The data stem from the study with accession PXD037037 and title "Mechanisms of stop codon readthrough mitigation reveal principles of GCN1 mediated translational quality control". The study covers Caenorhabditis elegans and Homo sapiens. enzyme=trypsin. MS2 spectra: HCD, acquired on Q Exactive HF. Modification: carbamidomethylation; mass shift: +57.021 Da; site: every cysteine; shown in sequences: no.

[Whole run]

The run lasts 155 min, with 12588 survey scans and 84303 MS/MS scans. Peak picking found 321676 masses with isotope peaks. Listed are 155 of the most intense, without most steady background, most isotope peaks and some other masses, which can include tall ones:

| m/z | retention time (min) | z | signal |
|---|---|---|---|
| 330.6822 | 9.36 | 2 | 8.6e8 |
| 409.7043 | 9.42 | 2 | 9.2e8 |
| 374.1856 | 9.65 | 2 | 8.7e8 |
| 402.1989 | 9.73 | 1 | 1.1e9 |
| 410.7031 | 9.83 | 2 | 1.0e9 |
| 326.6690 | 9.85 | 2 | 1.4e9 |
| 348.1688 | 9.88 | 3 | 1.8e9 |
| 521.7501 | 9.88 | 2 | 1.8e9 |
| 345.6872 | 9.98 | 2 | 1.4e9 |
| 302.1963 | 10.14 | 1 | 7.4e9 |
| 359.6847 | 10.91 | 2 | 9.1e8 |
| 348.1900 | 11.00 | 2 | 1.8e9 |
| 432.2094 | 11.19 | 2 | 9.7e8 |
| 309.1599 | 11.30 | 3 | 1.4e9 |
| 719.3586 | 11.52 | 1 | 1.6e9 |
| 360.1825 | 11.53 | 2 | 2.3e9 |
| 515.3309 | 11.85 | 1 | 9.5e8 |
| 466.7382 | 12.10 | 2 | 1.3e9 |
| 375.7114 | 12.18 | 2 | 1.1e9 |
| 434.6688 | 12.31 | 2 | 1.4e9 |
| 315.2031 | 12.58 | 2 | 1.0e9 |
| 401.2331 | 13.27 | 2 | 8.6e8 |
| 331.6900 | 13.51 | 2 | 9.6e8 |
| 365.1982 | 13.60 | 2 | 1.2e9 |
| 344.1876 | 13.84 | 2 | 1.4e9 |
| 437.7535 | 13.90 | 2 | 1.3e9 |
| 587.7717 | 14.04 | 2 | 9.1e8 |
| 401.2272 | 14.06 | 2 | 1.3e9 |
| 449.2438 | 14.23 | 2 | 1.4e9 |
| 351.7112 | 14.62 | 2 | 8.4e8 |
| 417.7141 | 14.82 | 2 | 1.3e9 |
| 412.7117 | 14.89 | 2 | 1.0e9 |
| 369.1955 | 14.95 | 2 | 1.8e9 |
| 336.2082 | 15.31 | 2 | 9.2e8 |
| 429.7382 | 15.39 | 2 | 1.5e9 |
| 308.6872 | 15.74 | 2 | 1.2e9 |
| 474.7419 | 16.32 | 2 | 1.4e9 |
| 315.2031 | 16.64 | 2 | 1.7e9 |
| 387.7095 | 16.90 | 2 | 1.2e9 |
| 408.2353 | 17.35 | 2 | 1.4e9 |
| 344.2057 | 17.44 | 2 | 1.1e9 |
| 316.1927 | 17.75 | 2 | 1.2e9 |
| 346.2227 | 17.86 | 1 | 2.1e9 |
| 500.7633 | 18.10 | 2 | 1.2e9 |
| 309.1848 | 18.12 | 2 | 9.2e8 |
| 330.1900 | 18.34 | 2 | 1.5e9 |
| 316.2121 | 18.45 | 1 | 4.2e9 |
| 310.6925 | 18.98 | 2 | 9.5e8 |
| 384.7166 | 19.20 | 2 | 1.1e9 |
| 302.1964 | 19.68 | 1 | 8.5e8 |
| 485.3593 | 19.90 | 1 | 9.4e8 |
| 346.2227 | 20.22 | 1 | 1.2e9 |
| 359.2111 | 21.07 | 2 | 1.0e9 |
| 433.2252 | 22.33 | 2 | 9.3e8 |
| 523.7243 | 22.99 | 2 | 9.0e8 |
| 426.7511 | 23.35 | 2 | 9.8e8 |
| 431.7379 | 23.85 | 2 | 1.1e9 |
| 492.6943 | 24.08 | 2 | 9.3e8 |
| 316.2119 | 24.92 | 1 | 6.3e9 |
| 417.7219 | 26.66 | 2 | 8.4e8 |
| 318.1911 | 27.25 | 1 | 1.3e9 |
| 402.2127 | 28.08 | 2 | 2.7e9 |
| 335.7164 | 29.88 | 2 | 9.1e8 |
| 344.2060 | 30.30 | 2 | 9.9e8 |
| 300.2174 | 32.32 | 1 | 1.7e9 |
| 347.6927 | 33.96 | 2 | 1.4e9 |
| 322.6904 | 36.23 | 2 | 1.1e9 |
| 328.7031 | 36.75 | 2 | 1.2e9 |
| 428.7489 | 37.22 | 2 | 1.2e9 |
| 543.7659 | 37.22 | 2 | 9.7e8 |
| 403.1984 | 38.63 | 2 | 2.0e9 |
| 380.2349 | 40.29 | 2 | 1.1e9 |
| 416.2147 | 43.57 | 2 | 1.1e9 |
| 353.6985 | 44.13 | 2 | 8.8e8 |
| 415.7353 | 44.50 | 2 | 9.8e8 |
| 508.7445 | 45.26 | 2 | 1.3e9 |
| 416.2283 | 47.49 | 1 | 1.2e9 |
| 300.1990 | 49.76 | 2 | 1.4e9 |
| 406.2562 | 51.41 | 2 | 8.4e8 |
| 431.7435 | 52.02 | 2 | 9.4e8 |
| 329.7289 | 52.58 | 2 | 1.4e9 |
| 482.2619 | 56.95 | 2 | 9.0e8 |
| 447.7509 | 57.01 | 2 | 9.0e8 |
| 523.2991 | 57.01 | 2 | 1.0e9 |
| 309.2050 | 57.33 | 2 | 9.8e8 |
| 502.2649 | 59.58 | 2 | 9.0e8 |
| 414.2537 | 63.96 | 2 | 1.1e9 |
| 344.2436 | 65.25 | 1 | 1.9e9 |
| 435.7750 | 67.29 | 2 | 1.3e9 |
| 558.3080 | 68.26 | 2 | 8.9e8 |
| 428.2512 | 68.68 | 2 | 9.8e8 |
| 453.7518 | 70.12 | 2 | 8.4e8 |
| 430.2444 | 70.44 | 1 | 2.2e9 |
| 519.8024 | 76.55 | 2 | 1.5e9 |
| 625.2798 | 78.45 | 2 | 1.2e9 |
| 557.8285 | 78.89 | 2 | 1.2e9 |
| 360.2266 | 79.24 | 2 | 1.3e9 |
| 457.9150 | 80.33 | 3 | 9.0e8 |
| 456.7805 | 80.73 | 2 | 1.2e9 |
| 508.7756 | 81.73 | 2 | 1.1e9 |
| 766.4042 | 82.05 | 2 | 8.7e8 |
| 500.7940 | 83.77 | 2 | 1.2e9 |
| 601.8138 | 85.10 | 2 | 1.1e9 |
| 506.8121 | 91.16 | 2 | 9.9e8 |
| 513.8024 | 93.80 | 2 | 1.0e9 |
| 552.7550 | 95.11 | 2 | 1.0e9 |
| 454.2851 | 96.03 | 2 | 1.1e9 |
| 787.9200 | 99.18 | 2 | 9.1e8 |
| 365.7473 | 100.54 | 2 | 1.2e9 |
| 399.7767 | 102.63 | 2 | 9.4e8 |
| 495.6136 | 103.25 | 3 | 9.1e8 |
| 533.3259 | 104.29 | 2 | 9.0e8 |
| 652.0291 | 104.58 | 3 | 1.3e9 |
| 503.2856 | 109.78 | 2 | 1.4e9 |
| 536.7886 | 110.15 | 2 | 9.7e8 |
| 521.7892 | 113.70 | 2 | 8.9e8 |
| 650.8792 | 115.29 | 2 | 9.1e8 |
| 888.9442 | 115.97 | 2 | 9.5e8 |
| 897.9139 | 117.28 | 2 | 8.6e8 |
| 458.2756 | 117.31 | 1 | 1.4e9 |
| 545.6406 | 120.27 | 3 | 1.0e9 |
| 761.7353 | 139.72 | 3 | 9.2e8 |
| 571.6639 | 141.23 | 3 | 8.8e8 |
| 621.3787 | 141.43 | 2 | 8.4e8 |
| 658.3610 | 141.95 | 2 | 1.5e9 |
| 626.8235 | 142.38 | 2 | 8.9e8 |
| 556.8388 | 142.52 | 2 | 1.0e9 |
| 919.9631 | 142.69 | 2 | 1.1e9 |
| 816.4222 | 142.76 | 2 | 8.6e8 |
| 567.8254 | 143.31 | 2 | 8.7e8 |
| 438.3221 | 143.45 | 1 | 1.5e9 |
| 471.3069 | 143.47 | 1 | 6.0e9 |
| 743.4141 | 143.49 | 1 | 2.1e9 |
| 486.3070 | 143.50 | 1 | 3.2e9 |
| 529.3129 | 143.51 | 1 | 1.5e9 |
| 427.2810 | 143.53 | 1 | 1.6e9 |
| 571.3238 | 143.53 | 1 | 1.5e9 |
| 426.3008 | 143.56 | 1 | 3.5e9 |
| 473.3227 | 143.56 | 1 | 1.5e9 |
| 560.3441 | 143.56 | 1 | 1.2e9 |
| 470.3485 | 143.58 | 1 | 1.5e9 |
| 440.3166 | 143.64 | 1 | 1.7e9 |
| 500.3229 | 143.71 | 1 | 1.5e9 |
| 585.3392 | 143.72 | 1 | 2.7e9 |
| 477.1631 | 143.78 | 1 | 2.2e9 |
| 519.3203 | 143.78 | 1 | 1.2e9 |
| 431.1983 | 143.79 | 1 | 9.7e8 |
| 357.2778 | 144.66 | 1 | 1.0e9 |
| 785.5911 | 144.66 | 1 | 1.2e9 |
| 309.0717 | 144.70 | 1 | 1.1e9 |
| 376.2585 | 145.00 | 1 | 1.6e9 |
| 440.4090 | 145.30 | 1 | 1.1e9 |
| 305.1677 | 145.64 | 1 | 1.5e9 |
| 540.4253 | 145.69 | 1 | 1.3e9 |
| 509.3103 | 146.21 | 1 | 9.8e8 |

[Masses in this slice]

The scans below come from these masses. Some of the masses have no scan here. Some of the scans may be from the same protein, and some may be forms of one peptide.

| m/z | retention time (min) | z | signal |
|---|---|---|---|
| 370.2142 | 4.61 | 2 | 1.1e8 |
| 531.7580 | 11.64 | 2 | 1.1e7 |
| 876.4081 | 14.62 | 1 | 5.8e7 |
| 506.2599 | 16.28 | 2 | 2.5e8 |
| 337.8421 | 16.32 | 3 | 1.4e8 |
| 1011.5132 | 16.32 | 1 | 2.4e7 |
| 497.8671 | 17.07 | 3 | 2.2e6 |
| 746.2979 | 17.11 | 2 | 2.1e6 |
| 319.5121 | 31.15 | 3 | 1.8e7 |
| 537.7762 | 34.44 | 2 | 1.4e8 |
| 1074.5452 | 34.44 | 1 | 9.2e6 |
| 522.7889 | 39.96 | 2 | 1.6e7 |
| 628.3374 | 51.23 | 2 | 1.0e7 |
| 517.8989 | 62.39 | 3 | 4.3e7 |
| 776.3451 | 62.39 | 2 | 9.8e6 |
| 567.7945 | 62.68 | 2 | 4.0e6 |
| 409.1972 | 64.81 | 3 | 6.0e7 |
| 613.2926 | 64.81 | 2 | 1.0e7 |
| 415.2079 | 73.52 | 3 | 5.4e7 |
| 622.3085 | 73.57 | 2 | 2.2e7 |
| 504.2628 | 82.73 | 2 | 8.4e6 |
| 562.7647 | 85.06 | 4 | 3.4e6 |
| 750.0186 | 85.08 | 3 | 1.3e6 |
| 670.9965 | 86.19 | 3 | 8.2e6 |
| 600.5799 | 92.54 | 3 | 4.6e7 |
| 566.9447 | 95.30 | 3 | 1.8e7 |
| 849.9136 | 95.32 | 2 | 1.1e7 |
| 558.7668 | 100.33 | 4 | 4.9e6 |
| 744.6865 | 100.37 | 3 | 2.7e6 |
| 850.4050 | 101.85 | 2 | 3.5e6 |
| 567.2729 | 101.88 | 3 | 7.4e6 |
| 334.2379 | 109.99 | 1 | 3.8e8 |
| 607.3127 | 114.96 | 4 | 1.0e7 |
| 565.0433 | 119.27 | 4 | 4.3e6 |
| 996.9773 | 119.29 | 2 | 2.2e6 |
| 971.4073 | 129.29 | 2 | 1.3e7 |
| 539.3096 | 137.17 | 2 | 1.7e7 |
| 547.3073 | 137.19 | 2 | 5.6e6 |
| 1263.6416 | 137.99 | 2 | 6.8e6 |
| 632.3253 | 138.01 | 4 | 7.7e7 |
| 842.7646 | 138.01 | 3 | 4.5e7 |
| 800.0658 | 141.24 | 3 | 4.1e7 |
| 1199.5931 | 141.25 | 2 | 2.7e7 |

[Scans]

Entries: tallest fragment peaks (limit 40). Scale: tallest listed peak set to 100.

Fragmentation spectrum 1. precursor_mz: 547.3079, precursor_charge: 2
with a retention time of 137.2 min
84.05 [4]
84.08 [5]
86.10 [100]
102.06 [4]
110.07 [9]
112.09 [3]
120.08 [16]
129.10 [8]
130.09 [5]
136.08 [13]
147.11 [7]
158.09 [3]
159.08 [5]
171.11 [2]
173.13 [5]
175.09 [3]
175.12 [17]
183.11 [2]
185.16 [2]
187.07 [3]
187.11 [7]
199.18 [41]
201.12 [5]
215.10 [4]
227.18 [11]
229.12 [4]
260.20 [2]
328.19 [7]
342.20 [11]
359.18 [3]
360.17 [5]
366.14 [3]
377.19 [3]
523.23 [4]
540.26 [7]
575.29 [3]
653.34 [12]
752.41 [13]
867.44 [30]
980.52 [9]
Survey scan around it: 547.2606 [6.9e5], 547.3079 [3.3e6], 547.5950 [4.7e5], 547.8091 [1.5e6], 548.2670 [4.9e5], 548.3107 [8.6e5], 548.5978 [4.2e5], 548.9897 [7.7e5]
Assigned peaks:
- 175.12: y1
- 377.19: y2
- 540.26: y3
- 653.34: y4
- 752.41: y5
- 867.44: y6
- 980.52: y7
- 227.18: b2
- 342.20: b3
- 158.09: y1-NH3
- 359.18: y2-H2O
- 360.17: y2-NH3
- 523.23: y3-NH3
- 199.18: a2
- 187.11: internal DV-CO
- 201.12: internal LD-CO
- 215.10: internal DV
- 229.12: internal LD
- 328.19: internal LDV
- 366.14: internal YW[+15.9949]
- 86.10: imm L/I
- 112.09: imm R-NH3
- 136.08: imm Y
Possible identities:
1. ILDVIYW[+15.9949]R [probable]

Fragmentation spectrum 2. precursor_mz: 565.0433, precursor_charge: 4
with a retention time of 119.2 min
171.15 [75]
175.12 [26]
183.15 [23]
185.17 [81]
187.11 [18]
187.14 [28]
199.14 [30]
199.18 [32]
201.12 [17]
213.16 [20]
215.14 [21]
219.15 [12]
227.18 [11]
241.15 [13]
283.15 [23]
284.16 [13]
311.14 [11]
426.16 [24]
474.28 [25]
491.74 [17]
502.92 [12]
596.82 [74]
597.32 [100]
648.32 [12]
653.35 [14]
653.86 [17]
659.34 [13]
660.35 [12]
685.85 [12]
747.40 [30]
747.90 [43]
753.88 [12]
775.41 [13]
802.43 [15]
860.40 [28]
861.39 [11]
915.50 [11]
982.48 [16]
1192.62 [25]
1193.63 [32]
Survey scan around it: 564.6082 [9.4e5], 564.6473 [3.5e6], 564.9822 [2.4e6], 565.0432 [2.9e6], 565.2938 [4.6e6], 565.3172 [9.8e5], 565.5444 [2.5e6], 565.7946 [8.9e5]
Assigned peaks:
- 775.41: y7
- 753.88: y14++
- 502.92: y14+++
- 213.16: b2
- 201.12: y2-NH3
- 648.32: y12-NH3++
- 185.17: a2
Possible identities:
1. LVFYDIHGEGTHIQIMANAK [uncertain]

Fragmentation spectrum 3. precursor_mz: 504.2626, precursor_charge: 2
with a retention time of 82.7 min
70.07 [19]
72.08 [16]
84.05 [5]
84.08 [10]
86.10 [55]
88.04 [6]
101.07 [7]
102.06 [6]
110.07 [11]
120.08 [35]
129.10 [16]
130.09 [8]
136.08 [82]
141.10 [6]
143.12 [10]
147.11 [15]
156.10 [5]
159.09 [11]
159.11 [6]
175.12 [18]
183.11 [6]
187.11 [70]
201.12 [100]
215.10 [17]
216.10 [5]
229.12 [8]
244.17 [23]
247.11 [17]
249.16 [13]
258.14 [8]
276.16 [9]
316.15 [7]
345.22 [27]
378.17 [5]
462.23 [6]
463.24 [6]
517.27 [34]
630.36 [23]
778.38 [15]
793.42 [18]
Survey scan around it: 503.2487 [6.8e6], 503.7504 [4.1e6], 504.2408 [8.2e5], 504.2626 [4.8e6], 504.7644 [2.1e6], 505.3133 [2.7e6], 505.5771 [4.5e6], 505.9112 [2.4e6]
Assigned peaks:
- 175.12: y1
- 345.22: y3
- 517.27: y5
- 630.36: y6
- 793.42: y7
- 215.10: b2
- 378.17: b3
- 88.04: a1
- 187.11: a2
- 72.08: imm V
- 86.10: imm L/I
- 136.08: imm Y
Possible identities:
1. DVYLGDGLR [secure]

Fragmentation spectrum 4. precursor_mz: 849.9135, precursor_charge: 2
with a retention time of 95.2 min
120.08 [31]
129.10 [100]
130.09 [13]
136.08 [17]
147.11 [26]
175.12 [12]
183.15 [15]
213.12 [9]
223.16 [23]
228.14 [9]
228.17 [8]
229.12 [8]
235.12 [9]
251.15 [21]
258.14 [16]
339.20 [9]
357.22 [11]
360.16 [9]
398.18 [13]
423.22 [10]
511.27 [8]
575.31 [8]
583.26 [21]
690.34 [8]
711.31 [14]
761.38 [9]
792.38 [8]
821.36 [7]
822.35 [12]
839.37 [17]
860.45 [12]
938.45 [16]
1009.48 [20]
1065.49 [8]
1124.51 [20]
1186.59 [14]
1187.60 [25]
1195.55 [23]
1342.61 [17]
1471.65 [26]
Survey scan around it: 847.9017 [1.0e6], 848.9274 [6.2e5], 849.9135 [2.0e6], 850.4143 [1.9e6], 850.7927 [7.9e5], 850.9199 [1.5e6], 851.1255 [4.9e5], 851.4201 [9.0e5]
Assigned peaks:
- 147.11: y1
- 423.22: y3
- 583.26: y4
- 711.31: y5
- 839.37: y6
- 938.45: y7
- 1009.48: y8
- 1124.51: y9
- 1195.55: y10
- 1342.61: y11
- 1471.65: y12
- 228.17: b2
- 357.22: b3
- 575.31: b5
- 690.34: b6
- 761.38: b7
- 860.45: b8
- 129.10: y1-H2O
- 130.09: y1-NH3
- 258.14: y2-H2O
- 821.36: y6-H2O
- 822.35: y6-NH3
- 339.20: b3-H2O
- 228.14: internal VQ
- 229.12: internal VE
- 120.08: imm F
Possible identities:
1. KVEFADAVQQCFEK [secure]

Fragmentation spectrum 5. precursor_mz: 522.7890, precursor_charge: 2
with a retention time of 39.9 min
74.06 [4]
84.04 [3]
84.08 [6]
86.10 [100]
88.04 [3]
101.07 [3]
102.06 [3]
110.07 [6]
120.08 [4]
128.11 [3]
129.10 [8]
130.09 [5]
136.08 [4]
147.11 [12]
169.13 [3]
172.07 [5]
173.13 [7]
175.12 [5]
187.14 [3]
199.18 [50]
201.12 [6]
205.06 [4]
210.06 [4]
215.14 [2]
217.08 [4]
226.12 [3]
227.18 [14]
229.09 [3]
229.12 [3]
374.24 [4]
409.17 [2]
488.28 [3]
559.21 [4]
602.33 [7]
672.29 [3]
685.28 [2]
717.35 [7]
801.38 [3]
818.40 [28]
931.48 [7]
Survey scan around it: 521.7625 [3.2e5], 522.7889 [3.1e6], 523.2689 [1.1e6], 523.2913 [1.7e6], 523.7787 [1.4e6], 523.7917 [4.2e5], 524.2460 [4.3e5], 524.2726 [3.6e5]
Assigned peaks:
- 147.11: y1
- 374.24: y3
- 488.28: y4
- 602.33: y5
- 717.35: y6
- 818.40: y7
- 931.48: y8
- 227.18: b2
- 129.10: y1-H2O
- 130.09: y1-NH3
- 801.38: y7-NH3
- 199.18: a2
- 187.14: internal LT-CO
- 215.14: internal LT
- 217.08: internal TD
- 229.09: internal NN
- 74.06: imm T
- 84.08: imm K-NH3
- 86.10: imm L/I
- 88.04: imm D
Possible identities:
1. ILTDNNNIK [secure]

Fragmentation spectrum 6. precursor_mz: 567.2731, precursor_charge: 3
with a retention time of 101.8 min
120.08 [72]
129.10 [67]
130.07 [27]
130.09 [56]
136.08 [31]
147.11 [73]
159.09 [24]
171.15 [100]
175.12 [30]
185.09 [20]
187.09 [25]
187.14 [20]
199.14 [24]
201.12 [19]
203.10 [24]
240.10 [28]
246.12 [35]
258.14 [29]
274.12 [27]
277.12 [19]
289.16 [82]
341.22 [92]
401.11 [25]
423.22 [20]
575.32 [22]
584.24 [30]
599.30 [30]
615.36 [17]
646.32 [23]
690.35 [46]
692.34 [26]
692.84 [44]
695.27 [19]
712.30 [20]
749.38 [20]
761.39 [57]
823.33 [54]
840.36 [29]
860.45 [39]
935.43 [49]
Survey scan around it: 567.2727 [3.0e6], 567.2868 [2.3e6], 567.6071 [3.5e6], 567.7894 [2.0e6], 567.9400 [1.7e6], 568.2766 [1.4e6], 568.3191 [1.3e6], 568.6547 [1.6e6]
Against scan 4, this peptide measures about 0.99 Da heavier. Recurring here: scan 4's b5, b6, b7, b8, y1 and y3. Shifted by that mass: that scan's y5 to 712.30, y6 to 840.36.
Assigned peaks:
- 147.11: y1
- 423.22: y3
- 712.30: y5
- 840.36: y6
- 575.32: b5
- 690.35: b6
- 761.39: b7
- 860.45: b8
- 129.10: y1-H2O
- 130.09: y1-NH3
- 258.14: y2-H2O
- 695.27: y5-NH3
- 823.33: y6-NH3
- 120.08: imm F
Possible identities:
1. KVEFADAVQQ[+0.9840]CFEK [probable]

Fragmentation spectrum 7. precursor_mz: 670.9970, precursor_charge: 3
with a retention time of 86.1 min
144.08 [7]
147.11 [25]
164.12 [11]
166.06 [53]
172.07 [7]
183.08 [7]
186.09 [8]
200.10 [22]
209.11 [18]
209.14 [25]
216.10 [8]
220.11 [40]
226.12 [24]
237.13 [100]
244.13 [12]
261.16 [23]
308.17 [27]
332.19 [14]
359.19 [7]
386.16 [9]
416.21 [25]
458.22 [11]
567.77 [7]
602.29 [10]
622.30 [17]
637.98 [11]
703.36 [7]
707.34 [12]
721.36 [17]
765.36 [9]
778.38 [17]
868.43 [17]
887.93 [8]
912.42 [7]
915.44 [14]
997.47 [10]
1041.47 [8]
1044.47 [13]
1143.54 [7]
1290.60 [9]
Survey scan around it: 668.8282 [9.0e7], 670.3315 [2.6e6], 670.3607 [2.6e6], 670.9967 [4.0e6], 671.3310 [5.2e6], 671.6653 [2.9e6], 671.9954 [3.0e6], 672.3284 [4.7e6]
Assigned peaks: no ion series assigned
Possible identities: unidentified

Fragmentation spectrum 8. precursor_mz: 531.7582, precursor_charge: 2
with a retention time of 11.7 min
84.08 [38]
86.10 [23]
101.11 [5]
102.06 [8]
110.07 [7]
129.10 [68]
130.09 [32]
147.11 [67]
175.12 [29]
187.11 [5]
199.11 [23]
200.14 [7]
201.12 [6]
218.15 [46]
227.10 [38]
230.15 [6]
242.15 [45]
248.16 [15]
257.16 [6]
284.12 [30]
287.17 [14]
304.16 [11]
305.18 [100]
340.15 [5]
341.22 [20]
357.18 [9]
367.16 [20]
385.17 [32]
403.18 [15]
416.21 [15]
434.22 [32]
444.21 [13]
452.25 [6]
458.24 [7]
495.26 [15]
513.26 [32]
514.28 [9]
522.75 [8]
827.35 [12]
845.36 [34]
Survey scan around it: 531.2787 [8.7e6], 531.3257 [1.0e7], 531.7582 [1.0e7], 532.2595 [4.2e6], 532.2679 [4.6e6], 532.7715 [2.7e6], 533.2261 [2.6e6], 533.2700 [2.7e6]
Assigned peaks: no ion series assigned
Possible identities: no peptide assigned

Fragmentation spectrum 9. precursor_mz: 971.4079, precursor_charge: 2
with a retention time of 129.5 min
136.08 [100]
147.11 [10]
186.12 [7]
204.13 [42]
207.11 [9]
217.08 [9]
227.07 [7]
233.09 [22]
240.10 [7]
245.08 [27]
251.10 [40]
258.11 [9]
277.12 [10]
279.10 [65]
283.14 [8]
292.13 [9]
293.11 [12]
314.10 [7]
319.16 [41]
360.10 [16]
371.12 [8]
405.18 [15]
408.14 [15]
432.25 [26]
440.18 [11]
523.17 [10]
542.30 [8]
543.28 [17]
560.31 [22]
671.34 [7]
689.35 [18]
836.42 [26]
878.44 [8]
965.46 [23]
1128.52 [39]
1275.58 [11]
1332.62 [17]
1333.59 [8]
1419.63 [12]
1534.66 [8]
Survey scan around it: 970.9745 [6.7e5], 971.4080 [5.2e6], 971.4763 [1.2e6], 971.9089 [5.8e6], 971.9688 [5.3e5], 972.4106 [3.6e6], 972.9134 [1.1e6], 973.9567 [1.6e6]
Assigned peaks: no ion series assigned
Possible identities: not identified

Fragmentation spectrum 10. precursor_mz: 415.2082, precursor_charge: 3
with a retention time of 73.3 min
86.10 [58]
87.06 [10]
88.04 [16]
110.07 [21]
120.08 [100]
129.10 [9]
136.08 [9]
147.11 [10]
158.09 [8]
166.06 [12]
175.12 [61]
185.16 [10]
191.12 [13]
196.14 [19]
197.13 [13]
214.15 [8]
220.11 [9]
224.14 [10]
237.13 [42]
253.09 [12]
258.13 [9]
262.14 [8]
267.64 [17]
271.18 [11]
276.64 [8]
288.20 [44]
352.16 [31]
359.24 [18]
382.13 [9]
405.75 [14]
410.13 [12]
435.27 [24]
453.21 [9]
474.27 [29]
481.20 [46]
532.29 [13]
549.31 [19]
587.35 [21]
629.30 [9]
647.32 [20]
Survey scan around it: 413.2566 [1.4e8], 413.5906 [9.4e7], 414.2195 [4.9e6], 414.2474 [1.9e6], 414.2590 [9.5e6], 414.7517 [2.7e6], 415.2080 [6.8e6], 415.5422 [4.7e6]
Assigned peaks:
- 175.12: y1
- 288.20: y2
- 435.27: y3
- 549.31: y4
- 237.13: b2
- 352.16: b3
- 481.20: b4
- 158.09: y1-NH3
- 271.18: y2-NH3
- 532.29: y4-NH3
- 647.32: y5-NH3
- 453.21: a4
- 253.09: internal HD
- 382.13: internal HDE
- 86.10: imm L/I
- 87.06: imm N
- 88.04: imm D
- 110.07: imm H
- 120.08: imm F
Possible identities:
1. VHDEVDNFLR [secure]

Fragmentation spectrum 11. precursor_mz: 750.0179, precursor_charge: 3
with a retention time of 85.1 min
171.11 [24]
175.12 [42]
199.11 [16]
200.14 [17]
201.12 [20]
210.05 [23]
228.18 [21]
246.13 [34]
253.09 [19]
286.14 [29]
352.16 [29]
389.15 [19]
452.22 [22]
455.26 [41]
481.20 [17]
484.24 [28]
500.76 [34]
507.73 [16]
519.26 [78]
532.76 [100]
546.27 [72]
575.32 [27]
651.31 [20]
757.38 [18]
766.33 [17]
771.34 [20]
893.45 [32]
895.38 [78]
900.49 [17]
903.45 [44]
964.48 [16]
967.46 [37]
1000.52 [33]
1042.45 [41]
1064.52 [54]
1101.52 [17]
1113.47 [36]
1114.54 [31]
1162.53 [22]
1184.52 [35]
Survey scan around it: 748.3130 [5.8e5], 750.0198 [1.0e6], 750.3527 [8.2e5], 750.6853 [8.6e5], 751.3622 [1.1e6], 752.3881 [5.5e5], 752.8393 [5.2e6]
Assigned peaks:
- 519.26: y4
- 771.34: y6
- 967.46: y8
- 484.24: y8++
- 1064.52: y9
- 532.76: y9++
- 352.16: b3
- 481.20: b4
- 651.31: b6
- 766.33: b7
- 895.38: b8
- 1042.45: b9
- 1113.47: b10
- 1184.52: b11
- 455.26: y4-CH4SO
- 1000.52: y9-CH4SO
- 500.76: y9-CH4SO++
- 171.11: internal GL
- 253.09: internal DH
- 286.14: internal GLD
- 546.27: internal PPVHD
Possible identities:
1. VDHEGLDEFAAPPVHDPM[+15.9949]QK [secure]

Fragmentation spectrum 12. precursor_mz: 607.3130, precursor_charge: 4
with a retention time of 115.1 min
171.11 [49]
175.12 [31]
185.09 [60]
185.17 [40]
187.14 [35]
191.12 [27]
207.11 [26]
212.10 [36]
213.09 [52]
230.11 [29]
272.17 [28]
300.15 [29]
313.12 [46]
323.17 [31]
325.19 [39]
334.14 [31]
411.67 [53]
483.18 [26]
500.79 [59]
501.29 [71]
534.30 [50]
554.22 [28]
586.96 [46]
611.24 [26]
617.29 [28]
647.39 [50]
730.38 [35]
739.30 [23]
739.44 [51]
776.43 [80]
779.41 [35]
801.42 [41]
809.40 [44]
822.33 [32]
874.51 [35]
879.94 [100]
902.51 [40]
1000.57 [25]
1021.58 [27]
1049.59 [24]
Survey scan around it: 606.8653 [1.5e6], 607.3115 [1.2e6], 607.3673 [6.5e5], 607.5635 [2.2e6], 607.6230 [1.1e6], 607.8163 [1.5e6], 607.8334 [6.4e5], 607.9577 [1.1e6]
Assigned peaks:
- 879.94: y15++
- 586.96: y15+++
- 171.11: b2
- 325.19: b4-H2O
Possible identities:
1. LGATLPDPSTLHTEEAREVFDK [uncertain]

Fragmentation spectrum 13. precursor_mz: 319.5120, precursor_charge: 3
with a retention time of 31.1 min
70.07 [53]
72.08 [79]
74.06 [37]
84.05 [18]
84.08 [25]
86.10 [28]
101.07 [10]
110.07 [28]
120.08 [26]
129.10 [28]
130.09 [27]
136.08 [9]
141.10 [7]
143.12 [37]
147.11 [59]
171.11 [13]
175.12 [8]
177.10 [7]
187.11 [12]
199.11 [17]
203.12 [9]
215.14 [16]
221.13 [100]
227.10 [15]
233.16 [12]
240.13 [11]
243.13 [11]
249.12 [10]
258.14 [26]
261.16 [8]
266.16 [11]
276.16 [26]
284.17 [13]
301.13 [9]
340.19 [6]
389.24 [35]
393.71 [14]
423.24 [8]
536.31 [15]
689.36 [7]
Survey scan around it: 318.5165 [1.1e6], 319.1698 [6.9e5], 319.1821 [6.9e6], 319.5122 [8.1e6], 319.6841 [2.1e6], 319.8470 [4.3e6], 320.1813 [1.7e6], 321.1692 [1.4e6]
Assigned peaks:
- 147.11: y1
- 74.06: y1++
- 284.17: y2
- 689.36: y5
- 393.71: y6++
- 171.11: b2
- 129.10: y1-H2O
- 130.09: y1-NH3
- 266.16: y2-H2O
- 143.12: a2
- 199.11: internal PE-CO
- 215.14: internal EL-CO
- 227.10: internal PE
- 243.13: internal EL
- 301.13: internal YH
- 340.19: internal PEL
- 70.07: imm P
- 72.08: imm V
- 84.05: imm E-H2O
- 84.08: imm K-NH3
- 86.10: imm L/I
- 110.07: imm H
- 136.08: imm Y
Possible identities:
1. VAPELYHK [secure]

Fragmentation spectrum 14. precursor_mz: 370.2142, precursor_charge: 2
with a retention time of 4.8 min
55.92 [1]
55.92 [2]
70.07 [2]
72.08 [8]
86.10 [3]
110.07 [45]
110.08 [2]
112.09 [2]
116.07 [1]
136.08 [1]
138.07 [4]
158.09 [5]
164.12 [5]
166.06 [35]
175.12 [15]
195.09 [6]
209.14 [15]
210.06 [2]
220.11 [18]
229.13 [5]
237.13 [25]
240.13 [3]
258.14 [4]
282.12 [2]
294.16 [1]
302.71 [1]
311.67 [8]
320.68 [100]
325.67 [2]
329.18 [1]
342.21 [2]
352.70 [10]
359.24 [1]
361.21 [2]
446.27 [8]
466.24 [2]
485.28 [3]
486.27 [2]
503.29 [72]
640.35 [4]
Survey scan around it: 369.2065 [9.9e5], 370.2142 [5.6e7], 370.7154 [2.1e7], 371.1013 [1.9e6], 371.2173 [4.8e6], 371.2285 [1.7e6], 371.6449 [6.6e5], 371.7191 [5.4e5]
Assigned peaks:
- 175.12: y1
- 359.24: y3
- 446.27: y4
- 503.29: y5
- 640.35: y6
- 320.68: y6++
- 237.13: b2
- 294.16: b3
- 158.09: y1-NH3
- 229.13: y2-NH3
- 342.21: y3-NH3
- 485.28: y5-H2O
- 486.27: y5-NH3
- 311.67: y6-H2O++
- 209.14: a2
- 361.21: prec-H2O++
- 195.09: internal HG
- 240.13: internal GSL-H2O
- 258.14: internal GSL
- 282.12: internal HGS
- 329.18: internal GSLA
- 72.08: imm V
- 86.10: imm L/I
- 110.07: imm H
- 112.09: imm R-NH3
Possible identities:
1. VHGSLAR [secure]

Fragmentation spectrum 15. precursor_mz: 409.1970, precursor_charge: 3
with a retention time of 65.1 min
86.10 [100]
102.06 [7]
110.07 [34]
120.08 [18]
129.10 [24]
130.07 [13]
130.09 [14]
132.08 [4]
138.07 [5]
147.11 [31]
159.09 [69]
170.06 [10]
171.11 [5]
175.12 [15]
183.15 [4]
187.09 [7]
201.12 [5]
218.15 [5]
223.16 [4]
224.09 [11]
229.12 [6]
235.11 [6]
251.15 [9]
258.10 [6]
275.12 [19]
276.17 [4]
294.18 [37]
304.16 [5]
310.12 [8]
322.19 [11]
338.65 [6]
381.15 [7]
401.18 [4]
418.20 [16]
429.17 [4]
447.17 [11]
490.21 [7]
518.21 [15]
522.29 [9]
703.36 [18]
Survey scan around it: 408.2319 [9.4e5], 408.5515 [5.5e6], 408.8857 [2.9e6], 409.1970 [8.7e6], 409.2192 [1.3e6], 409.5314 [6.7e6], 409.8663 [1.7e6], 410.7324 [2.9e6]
Assigned peaks:
- 147.11: y1
- 294.18: y2
- 522.29: y4
- 275.12: b2
- 138.07: b2++
- 447.17: b4
- 224.09: b4++
- 518.21: b5
- 129.10: y1-H2O
- 130.09: y1-NH3
- 276.17: y2-H2O
- 429.17: b4-H2O
- 490.21: a5
- 201.12: internal ID-CO
- 229.12: internal ID
- 310.12: internal HGD
- 381.15: internal HGDA
- 86.10: imm L/I
- 110.07: imm H
- 120.08: imm F
- 159.09: imm W
Possible identities:
1. HHGDAWIDFK [secure]

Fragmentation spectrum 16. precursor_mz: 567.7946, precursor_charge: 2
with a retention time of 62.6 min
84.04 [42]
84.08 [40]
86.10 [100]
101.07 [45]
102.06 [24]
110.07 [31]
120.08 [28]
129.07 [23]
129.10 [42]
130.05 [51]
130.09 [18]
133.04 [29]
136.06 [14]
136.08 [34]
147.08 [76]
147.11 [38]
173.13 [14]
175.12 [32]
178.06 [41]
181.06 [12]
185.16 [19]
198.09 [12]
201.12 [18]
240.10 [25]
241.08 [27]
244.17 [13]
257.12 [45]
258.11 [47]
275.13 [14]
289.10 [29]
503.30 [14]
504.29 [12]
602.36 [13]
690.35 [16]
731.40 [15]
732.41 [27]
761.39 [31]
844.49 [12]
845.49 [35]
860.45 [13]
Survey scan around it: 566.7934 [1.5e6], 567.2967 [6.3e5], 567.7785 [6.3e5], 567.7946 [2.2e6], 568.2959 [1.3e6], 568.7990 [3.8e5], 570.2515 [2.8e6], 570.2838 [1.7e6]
Against scan 4, the neutral mass is about 564.24 Da lighter. The peaks in common include scan 4's b6, b7 and b8. Moved by the same mass: that scan's y5 to 147.08 (y1 here), y6 to 275.13 (y2 here).
Assigned peaks:
- 147.08: y1
- 275.13: y2
- 504.29: b4
- 690.35: b6
- 761.39: b7
- 860.45: b8
- 129.07: y1-H2O
- 130.05: y1-NH3
- 257.12: y2-H2O
- 258.11: y2-NH3
- 84.04: imm E-H2O
- 84.08: imm K-NH3
- 101.07: imm Q
- 102.06: imm E
- 120.08: imm F
Possible identities:
1. KVEFADAVQQ [secure]

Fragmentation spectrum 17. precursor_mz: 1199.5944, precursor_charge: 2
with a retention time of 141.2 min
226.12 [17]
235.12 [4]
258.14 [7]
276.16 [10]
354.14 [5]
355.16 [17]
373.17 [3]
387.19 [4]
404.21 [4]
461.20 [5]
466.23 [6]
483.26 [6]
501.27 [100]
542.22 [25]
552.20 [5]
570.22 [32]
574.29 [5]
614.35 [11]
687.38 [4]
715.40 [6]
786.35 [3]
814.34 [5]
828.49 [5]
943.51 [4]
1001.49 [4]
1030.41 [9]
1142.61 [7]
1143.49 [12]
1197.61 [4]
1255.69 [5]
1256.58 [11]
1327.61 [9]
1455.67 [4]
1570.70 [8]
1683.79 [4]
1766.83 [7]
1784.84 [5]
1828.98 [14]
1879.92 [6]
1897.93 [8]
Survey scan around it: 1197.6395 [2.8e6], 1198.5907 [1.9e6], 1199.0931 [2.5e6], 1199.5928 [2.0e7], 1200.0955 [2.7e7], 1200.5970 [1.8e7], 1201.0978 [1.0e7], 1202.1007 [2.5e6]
Assigned peaks:
- 276.16: y2
- 404.21: y3
- 501.27: y4
- 614.35: y5
- 715.40: y6
- 828.49: y7
- 943.51: y8
- 1142.61: y10
- 1255.69: y11
- 1828.98: y16
- 570.22: b5
- 814.34: b7
- 1030.41: b9
- 1143.49: b10
- 1256.58: b11
- 1327.61: b12
- 1455.67: b13
- 1570.70: b14
- 1683.79: b15
- 1784.84: b16
- 1897.93: b17
- 258.14: y2-H2O
- 387.19: y3-NH3
- 483.26: y4-H2O
- 552.20: b5-H2O
- 1766.83: b16-H2O
- 1879.92: b17-H2O
- 542.22: a5
- 226.12: internal PQ
- 235.12: internal HP
- 354.14: internal SEH
- 355.16: internal PQE
- 461.20: internal PFSE
- 574.29: internal PFSEI
- 687.38: internal PFSEIL
Possible identities:
1. TDSEHPFSEILAQDLTLPQEK [secure]

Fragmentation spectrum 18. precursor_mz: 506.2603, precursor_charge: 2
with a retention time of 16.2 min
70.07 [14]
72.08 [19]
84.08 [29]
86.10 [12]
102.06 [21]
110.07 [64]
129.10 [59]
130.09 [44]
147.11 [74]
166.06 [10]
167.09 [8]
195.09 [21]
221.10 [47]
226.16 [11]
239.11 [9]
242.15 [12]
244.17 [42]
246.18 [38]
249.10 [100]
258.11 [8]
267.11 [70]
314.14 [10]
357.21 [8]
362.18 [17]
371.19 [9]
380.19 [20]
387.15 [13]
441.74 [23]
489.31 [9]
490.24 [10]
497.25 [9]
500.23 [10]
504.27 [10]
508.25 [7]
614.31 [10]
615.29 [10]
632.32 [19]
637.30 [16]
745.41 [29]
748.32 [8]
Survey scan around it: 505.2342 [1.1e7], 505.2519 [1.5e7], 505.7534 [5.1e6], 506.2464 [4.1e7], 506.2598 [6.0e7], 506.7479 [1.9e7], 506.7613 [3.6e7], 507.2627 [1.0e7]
Assigned peaks:
- 147.11: y1
- 246.18: y2
- 504.27: y4
- 632.32: y5
- 745.41: y6
- 441.74: y7++
- 267.11: b2
- 380.19: b3
- 508.25: b4
- 637.30: b5
- 129.10: y1-H2O
- 130.09: y1-NH3
- 357.21: y3-H2O
- 614.31: y5-H2O
- 615.29: y5-NH3
- 249.10: b2-H2O
- 362.18: b3-H2O
- 490.24: b4-H2O
- 748.32: b6-H2O
- 102.06: a1
- 239.11: a2
- 242.15: internal IQ
- 258.11: internal QE
- 371.19: internal IQE
- 387.15: internal QEE
- 500.23: internal IQEE
- 72.08: imm V
- 84.08: imm K-NH3
- 86.10: imm L/I
- 110.07: imm H
Possible identities:
1. EHIQEEVK [secure]

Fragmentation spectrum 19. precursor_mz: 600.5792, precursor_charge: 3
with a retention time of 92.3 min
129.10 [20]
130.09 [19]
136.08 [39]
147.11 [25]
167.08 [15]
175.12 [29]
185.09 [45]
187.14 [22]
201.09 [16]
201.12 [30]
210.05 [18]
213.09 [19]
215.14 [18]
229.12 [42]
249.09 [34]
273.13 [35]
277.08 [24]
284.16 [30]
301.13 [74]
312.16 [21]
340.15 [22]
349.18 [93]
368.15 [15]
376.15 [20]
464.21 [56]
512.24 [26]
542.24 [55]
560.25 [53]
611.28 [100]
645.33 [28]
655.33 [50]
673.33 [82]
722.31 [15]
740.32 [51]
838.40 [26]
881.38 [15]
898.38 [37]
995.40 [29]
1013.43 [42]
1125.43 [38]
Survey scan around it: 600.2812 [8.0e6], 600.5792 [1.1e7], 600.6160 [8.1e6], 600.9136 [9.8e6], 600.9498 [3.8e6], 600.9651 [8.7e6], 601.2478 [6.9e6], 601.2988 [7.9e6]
Assigned peaks: no ion series assigned
Possible identities: no peptide assigned

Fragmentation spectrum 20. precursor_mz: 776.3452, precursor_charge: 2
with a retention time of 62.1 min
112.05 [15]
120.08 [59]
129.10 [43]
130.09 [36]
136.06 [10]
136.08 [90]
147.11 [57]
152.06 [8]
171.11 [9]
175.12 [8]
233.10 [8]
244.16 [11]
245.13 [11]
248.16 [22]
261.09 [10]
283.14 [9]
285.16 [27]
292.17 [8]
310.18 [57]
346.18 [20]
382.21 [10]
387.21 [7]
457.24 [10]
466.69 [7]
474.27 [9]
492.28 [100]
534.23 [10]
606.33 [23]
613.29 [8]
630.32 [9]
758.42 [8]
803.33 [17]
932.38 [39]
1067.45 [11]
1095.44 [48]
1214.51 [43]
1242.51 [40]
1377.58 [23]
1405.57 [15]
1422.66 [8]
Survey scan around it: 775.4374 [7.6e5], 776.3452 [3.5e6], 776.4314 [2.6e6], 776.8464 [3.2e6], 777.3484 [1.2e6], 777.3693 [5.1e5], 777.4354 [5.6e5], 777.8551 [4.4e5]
Assigned peaks:
- 147.11: y1
- 310.18: y2
- 457.24: y3
- 261.09: b2
- 803.33: b7
- 932.38: b8
- 466.69: b8++
- 1095.44: b9
- 1242.51: b10
- 1405.57: b11
- 129.10: y1-H2O
- 130.09: y1-NH3
- 292.17: y2-H2O
- 233.10: a2
- 1067.45: a9
- 1214.51: a10
- 1377.58: a11
- 120.08: imm F
- 136.08: imm Y
Possible identities:
1. MEAAREDEYFYK [secure]

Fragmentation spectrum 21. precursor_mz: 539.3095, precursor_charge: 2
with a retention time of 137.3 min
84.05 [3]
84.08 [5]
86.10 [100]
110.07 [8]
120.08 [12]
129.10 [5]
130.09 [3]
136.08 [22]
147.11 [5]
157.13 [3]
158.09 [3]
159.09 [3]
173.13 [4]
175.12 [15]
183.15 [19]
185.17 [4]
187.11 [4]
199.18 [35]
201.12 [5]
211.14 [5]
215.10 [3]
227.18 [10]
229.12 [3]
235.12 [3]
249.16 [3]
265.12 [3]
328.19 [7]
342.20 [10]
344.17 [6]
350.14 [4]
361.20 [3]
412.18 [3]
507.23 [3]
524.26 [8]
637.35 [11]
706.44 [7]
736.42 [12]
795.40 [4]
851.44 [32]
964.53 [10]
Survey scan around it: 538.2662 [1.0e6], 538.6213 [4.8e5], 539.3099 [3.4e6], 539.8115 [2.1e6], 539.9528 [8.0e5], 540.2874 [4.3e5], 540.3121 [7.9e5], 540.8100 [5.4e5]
Compared with scan 1, this peptide measures about 16.00 Da lighter. The peaks in common include that scan's b2, b3 and y1. Shifted by that mass: scan 1's y2 to 361.20, y3 to 524.26, y4 to 637.35, y5 to 736.42, y6 to 851.44.
Assigned peaks:
- 175.12: y1
- 361.20: y2
- 524.26: y3
- 637.35: y4
- 736.42: y5
- 851.44: y6
- 964.53: y7
- 227.18: b2
- 342.20: b3
- 158.09: y1-NH3
- 344.17: y2-NH3
- 507.23: y3-NH3
- 199.18: a2
- 187.11: internal DV-CO
- 201.12: internal LD-CO
- 215.10: internal DV
- 229.12: internal LD
- 328.19: internal LDV
- 86.10: imm L/I
- 136.08: imm Y
- 159.09: imm W
Possible identities:
1. ILDVIYWR [secure]

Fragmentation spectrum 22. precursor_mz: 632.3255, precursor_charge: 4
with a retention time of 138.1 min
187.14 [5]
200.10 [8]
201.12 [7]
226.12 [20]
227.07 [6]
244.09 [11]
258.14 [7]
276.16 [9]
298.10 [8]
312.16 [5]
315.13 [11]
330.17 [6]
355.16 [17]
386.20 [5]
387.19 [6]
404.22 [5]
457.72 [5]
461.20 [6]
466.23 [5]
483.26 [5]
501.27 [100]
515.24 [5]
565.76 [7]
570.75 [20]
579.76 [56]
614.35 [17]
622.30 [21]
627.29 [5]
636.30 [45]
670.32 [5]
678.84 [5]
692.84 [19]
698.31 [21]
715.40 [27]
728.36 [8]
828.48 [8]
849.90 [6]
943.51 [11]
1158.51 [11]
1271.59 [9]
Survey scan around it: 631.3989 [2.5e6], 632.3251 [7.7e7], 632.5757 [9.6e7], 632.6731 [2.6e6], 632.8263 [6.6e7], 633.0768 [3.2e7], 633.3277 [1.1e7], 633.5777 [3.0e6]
Against scan 17, the neutral mass is about 128.10 Da heavier. The peaks in common include that scan's y2, y3, y4, y5, y6, y7 and y8. Moved by the same mass: scan 17's b5 to 698.31 (b6 here), b9 to 1158.51 (b10 here), b10 to 1271.59 (b11 here).
Assigned peaks:
- 276.16: y2
- 404.22: y3
- 501.27: y4
- 614.35: y5
- 715.40: y6
- 828.48: y7
- 943.51: y8
- 698.31: b6
- 515.24: b9++
- 1158.51: b10
- 579.76: b10++
- 1271.59: b11
- 636.30: b11++
- 692.84: b12++
- 728.36: b13++
- 849.90: b15++
- 258.14: y2-H2O
- 386.20: y3-H2O
- 387.19: y3-NH3
- 483.26: y4-H2O
- 570.75: b10-H2O++
- 627.29: b11-H2O++
- 670.32: a6
- 200.10: internal AQ
- 226.12: internal PQ
- 244.09: internal QD
- 312.16: internal SEI-H2O
- 315.13: internal AQD
- 330.17: internal SEI
- 355.16: internal PQE
- 461.20: internal PFSE
Possible identities:
1. KTDSEHPFSEILAQDLTLPQEK [secure]

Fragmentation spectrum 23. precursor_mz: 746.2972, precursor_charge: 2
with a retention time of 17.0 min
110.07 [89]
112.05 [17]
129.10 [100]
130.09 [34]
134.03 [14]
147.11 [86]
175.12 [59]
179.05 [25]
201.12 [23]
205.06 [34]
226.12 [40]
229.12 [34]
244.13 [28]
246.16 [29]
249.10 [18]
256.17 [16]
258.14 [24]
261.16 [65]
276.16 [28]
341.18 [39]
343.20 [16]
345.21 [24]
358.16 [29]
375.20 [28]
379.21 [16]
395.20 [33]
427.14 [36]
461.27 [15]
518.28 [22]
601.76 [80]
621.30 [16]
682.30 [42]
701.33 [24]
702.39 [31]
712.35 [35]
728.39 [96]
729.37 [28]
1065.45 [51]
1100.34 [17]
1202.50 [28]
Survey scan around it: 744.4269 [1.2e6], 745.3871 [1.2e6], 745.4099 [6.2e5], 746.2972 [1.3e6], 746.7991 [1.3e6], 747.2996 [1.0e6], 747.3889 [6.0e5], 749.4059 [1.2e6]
Assigned peaks:
- 147.11: y1
- 261.16: y2
- 461.27: y4
- 621.30: y5
- 1065.45: y9
- 601.76: y10++
- 427.14: b3
- 129.10: y1-H2O
- 130.09: y1-NH3
- 244.13: y2-NH3
- 1100.34: b9-H2O
- 110.07: imm H
Possible identities:
1. CQ[+0.9840]HGEEECSINK [secure]

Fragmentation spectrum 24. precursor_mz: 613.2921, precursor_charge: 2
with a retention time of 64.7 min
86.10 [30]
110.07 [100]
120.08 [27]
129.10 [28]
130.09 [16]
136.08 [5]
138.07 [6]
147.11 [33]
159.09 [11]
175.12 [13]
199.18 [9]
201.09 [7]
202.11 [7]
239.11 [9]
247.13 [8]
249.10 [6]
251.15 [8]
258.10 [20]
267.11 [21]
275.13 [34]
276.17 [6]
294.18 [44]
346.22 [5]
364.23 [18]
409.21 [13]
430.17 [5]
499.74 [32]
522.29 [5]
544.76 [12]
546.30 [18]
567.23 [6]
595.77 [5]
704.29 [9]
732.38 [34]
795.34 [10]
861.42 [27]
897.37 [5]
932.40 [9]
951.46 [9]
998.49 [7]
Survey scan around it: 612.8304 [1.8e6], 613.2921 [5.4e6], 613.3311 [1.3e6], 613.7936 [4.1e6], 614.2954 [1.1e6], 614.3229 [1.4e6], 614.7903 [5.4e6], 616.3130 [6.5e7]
Same neutral mass as scan 15, at another charge and at about the same time. Recurring here: that scan's b2, y1, y2 and y4.
Assigned peaks:
- 147.11: y1
- 294.18: y2
- 409.21: y3
- 522.29: y4
- 951.46: y8
- 544.76: y9++
- 275.13: b2
- 704.29: b6
- 932.40: b8
- 129.10: y1-H2O
- 130.09: y1-NH3
- 276.17: y2-H2O
- 247.13: a2
- 430.17: internal GDAW
- 86.10: imm L/I
- 110.07: imm H
- 120.08: imm F
- 159.09: imm W
Possible identities:
1. HHGDAWIDFK [secure]

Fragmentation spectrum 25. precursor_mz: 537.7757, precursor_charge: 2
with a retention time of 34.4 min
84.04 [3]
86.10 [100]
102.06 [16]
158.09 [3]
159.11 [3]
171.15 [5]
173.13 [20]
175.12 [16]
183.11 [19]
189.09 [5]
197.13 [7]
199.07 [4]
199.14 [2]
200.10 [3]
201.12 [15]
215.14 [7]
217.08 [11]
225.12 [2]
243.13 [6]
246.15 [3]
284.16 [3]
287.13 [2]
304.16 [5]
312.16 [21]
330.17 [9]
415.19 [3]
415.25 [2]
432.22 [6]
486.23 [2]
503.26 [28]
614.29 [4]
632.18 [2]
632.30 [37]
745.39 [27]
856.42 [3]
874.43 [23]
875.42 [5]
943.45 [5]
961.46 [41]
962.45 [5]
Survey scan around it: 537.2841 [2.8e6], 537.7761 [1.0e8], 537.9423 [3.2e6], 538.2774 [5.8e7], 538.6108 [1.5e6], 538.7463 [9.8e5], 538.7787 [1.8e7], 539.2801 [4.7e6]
Assigned peaks:
- 175.12: y1
- 304.16: y2
- 432.22: y3
- 503.26: y4
- 632.30: y5
- 745.39: y6
- 874.43: y7
- 961.46: y8
- 201.12: b2
- 330.17: b3
- 158.09: y1-NH3
- 287.13: y2-NH3
- 415.19: y3-NH3
- 486.23: y4-NH3
- 614.29: y5-H2O
- 856.42: y7-H2O
- 943.45: y8-H2O
- 183.11: b2-H2O
- 312.16: b3-H2O
- 173.13: a2
- 189.09: internal SE-CO
- 199.07: internal SE-H2O
- 200.10: internal AQ
- 215.14: internal EI-CO
- 217.08: internal SE
- 225.12: internal EI-H2O
- 243.13: internal EI
- 84.04: imm E-H2O
- 86.10: imm L/I
- 102.06: imm E
Possible identities:
1. ISEIEAQER [secure]

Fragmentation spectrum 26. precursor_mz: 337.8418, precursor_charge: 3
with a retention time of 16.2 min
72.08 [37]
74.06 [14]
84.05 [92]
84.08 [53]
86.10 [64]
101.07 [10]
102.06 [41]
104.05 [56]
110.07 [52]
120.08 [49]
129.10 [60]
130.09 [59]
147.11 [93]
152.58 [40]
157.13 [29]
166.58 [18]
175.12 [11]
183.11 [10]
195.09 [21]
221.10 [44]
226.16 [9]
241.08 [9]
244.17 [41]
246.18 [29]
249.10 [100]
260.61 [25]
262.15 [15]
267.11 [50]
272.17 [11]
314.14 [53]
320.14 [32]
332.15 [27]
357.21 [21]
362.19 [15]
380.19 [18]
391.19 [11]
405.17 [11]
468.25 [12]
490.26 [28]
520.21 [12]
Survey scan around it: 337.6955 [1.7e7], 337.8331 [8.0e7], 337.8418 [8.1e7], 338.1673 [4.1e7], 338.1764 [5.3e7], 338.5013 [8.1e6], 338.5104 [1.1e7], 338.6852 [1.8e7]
The same neutral mass as scan 18, at another charge and at about the same time. Recurring here: that scan's b2, b3, y1 and y2.
Assigned peaks:
- 147.11: y1
- 74.06: y1++
- 246.18: y2
- 267.11: b2
- 380.19: b3
- 129.10: y1-H2O
- 130.09: y1-NH3
- 357.21: y3-H2O
- 249.10: b2-H2O
- 362.19: b3-H2O
- 102.06: a1
- 72.08: imm V
- 84.05: imm E-H2O
- 84.08: imm K-NH3
- 86.10: imm L/I
- 101.07: imm Q
- 110.07: imm H
Possible identities:
1. EHIQEEVK [probable]

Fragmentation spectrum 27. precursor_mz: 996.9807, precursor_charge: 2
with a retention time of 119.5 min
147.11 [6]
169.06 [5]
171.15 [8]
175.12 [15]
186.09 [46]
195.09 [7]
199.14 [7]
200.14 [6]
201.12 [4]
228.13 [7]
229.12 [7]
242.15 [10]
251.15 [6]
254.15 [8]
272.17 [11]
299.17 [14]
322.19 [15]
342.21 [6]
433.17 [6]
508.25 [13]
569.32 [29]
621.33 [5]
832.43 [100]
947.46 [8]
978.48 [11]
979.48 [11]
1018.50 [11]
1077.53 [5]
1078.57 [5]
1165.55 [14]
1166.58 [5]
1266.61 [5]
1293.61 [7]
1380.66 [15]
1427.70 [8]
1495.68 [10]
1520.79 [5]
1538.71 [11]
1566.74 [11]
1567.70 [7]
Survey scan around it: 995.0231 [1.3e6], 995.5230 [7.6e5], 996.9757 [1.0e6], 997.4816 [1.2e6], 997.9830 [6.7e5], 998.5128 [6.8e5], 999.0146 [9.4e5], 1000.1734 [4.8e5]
Assigned peaks:
- 175.12: y1
- 322.19: y2
- 508.25: y4
- 621.33: y5
- 832.43: y7
- 947.46: y8
- 1018.50: y9
- 1266.61: y11
- 1380.66: y12
- 1495.68: y13
- 1566.74: y14
- 186.09: b2
- 299.17: b3
- 169.06: b2-NH3
- 200.14: internal NI-CO
- 228.13: internal NI
- 242.15: internal IQ
Possible identities:
1. ANIQADNTFADPNIGEFR [secure]

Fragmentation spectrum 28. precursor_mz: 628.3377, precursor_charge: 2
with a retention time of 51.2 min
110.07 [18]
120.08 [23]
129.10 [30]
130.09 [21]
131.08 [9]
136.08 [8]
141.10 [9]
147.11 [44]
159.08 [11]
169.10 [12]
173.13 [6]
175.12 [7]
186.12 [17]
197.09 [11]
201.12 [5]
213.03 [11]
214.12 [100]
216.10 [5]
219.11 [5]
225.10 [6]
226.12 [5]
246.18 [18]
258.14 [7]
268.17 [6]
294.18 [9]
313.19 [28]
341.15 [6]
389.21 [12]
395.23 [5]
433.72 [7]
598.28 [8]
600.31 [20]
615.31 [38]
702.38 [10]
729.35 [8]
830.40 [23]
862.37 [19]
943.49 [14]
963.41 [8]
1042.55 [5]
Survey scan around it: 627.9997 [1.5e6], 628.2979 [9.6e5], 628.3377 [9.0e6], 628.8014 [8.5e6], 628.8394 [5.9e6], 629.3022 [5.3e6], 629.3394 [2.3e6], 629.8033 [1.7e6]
Assigned peaks:
- 147.11: y1
- 389.21: y3
- 615.31: y5
- 729.35: y6
- 830.40: y7
- 943.49: y8
- 1042.55: y9
- 214.12: b2
- 313.19: b3
- 129.10: y1-H2O
- 130.09: y1-NH3
- 258.14: y2-NH3
- 598.28: y5-NH3
- 197.09: b2-NH3
- 186.12: a2
- 216.10: internal TN
- 341.15: internal NPE
Possible identities:
1. VNVLTNPENQK [secure]

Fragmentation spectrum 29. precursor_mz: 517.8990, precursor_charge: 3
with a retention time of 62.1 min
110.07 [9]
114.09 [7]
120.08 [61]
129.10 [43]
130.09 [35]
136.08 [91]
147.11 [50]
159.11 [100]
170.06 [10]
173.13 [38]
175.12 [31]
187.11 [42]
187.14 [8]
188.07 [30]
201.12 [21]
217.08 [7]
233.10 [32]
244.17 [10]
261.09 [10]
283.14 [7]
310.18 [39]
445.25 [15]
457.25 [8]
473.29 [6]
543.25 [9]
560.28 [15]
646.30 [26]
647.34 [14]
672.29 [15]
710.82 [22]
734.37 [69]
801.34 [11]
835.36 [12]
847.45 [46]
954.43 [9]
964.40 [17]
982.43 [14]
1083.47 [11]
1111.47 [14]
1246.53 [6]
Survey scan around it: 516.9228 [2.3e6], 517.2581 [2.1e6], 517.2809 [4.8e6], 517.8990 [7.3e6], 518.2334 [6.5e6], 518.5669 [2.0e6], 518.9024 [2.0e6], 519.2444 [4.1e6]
The same neutral mass as scan 20, in a different charge state and at about the same time. Recurring here: that scan's b2, y1, y2 and y3.
Assigned peaks:
- 147.11: y1
- 310.18: y2
- 457.25: y3
- 646.30: y10++
- 710.82: y11++
- 261.09: b2
- 129.10: y1-H2O
- 130.09: y1-NH3
- 233.10: a2
- 120.08: imm F
- 136.08: imm Y
Possible identities:
1. MEAAREDEYFYK [probable]

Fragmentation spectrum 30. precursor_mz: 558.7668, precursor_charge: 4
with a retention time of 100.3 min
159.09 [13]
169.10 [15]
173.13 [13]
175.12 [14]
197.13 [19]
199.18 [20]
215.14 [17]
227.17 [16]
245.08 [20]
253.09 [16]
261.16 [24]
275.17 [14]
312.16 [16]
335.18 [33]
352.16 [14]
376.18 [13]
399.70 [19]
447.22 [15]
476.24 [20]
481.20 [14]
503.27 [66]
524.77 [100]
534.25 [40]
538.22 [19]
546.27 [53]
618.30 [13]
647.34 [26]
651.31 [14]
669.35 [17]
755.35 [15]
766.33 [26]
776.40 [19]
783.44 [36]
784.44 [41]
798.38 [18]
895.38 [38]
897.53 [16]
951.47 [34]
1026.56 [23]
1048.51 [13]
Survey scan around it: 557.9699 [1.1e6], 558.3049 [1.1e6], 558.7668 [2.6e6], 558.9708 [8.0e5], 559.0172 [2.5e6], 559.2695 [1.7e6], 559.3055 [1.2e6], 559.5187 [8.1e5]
Against scan 11, this peptide measures about 15.99 Da lighter. The peaks in common include that scan's b3, b4, b6, b7 and b8. Moved by the same mass, divided by the ion's charge: scan 11's y4 to 503.27, y6 to 755.35, y8 to 951.47, y8++ to 476.24, y9 to 1048.51.
Assigned peaks:
- 275.17: y2
- 503.27: y4
- 618.30: y5
- 755.35: y6
- 951.47: y8
- 476.24: y8++
- 1048.51: y9
- 524.77: y9++
- 669.35: y12++
- 352.16: b3
- 481.20: b4
- 538.22: b5
- 651.31: b6
- 766.33: b7
- 895.38: b8
- 169.10: internal AP
- 197.13: internal PV
- 245.08: internal DE
- 253.09: internal DH
- 546.27: internal PPVHD
Possible identities:
1. VDHEGLDEFAAPPVHDPMQK [secure]
Likely also present: IRVLDEGLEISADNK (3+, m/z 557.97): y2 261.16, y3 376.18, y4 447.22, y5 534.25, y6 647.34, b7 783.44

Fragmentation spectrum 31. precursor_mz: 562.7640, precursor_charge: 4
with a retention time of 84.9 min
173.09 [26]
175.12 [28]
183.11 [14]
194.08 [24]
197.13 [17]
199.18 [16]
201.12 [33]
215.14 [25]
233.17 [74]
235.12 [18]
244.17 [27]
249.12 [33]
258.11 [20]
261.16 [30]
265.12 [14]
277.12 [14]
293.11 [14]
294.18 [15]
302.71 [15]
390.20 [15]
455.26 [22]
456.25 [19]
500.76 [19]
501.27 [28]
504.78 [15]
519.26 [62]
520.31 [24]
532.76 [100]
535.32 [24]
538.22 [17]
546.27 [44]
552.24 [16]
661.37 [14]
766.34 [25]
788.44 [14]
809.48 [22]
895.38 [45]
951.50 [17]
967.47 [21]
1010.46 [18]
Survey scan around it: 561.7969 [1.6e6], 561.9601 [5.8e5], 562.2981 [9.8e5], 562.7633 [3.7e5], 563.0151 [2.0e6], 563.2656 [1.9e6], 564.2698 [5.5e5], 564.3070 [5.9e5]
Same neutral mass as scan 11, at another charge and at about the same time. Recurring here: that scan's b7, b8, y4, y8 and y9++.
Assigned peaks:
- 519.26: y4
- 967.47: y8
- 532.76: y9++
- 538.22: b5
- 766.34: b7
- 895.38: b8
- 455.26: y4-CH4SO
- 500.76: y9-CH4SO++
- 294.18: internal PPV
- 546.27: internal PPVHD
Possible identities:
1. VDHEGLDEFAAPPVHDPM[+15.9949]QK [probable]

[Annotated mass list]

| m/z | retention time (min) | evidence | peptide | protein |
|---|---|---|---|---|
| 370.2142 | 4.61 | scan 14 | VHGSLAR | fau-1 |
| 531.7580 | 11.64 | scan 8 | no label | - |
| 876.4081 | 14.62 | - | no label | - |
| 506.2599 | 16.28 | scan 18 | EHIQEEVK | mai-2 |
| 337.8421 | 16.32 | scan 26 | EHIQEEVK | mai-2 |
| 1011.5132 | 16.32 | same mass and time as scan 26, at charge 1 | EHIQEEVK | mai-2 |
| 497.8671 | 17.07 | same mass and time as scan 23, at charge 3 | CQ[+0.9840]HGEEECSINK | F37H8.5 |
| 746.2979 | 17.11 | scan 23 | CQ[+0.9840]HGEEECSINK | F37H8.5 |
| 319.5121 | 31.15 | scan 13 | VAPELYHK | kars-1 |
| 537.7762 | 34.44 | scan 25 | ISEIEAQER | mai-2 |
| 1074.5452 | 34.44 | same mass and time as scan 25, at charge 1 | ISEIEAQER | mai-2 |
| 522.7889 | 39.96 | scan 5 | ILTDNNNIK | kars-1 |
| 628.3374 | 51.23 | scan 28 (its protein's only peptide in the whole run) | VNVLTNPENQK | CULT domain-containing protein (Q9XVW5) (rests on one peptide) |
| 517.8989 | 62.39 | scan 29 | MEAAREDEYFYK | mai-2 |
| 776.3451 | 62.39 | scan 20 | MEAAREDEYFYK | mai-2 |
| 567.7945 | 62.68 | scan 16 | KVEFADAVQQ | F37H8.5 |
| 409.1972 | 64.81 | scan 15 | HHGDAWIDFK | ret-1 |
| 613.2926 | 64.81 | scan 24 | HHGDAWIDFK | ret-1 |
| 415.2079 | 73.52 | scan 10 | VHDEVDNFLR | ret-1 |
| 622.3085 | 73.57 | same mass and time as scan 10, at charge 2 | VHDEVDNFLR | ret-1 |
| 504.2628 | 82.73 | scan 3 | DVYLGDGLR | mab-20 |
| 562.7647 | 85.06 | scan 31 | VDHEGLDEFAAPPVHDPM[+15.9949]QK | ret-1 |
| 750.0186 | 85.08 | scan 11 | VDHEGLDEFAAPPVHDPM[+15.9949]QK | ret-1 |
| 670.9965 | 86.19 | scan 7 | no label | - |
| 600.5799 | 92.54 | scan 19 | no label | - |
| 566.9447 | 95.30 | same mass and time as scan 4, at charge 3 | KVEFADAVQQCFEK | F37H8.5 |
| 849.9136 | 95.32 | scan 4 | KVEFADAVQQCFEK | F37H8.5 |
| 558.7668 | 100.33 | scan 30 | VDHEGLDEFAAPPVHDPMQK | ret-1 |
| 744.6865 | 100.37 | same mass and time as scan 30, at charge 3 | VDHEGLDEFAAPPVHDPMQK | ret-1 |
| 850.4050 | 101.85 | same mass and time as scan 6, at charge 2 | KVEFADAVQQ[+0.9840]CFEK | F37H8.5 |
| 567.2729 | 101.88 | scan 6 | KVEFADAVQQ[+0.9840]CFEK | F37H8.5 |
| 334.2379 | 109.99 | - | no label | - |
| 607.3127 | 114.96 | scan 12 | LGATLPDPSTLHTEEAREVFDK (uncertain) | kars-1, if the peptide is right |
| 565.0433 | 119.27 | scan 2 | LVFYDIHGEGTHIQIMANAK (only a guess) | kars-1, if the peptide is right |
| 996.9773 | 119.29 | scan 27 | ANIQADNTFADPNIGEFR | mab-20 |
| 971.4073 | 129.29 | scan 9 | no label | - |
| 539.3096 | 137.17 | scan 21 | ILDVIYWR | a variant or close relative of ret-1 |
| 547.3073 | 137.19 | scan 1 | ILDVIYW[+15.9949]R | a variant or close relative of ret-1 |
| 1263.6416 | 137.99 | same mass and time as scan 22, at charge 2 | KTDSEHPFSEILAQDLTLPQEK | ret-1 |
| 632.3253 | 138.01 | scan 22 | KTDSEHPFSEILAQDLTLPQEK | ret-1 |
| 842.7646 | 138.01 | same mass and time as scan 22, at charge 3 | KTDSEHPFSEILAQDLTLPQEK | ret-1 |
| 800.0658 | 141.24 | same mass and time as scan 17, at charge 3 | TDSEHPFSEILAQDLTLPQEK | ret-1 |
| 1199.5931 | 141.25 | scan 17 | TDSEHPFSEILAQDLTLPQEK | ret-1 |

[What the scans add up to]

- Scans 1, 10, 11, 15, 17, 21, 22, 24, 30 and 31: 6 peptides of Reticulon-like protein (ret-1, G5EDI2) or of its close relatives.
- Scans 3 and 27: 2 peptides of Semaphorin-2A (mab-20, Q95XP4). These scans cover residues 20-37 and 539-547 of its 658 residues.
- Scans 4, 6, 16 and 23: 3 peptides of GILT-like protein F37H8.5 (F37H8.5, O17861). These scans cover residues 129-140 and 168-181 of its 277 residues.
- Scans 5 and 13: 2 peptides of Lysine--tRNA ligase (kars-1, Q22099). These scans cover residues 277-284 and 537-545 of its 572 residues. Scans 2 and 12 may belong here too.
- Scans 18, 20, 25, 26 and 29: 3 peptides of ATPase inhibitor mai-2, mitochondrial (mai-2, O44441). These scans cover residues 47-58, 69-76 and 96-104 of its 109 residues.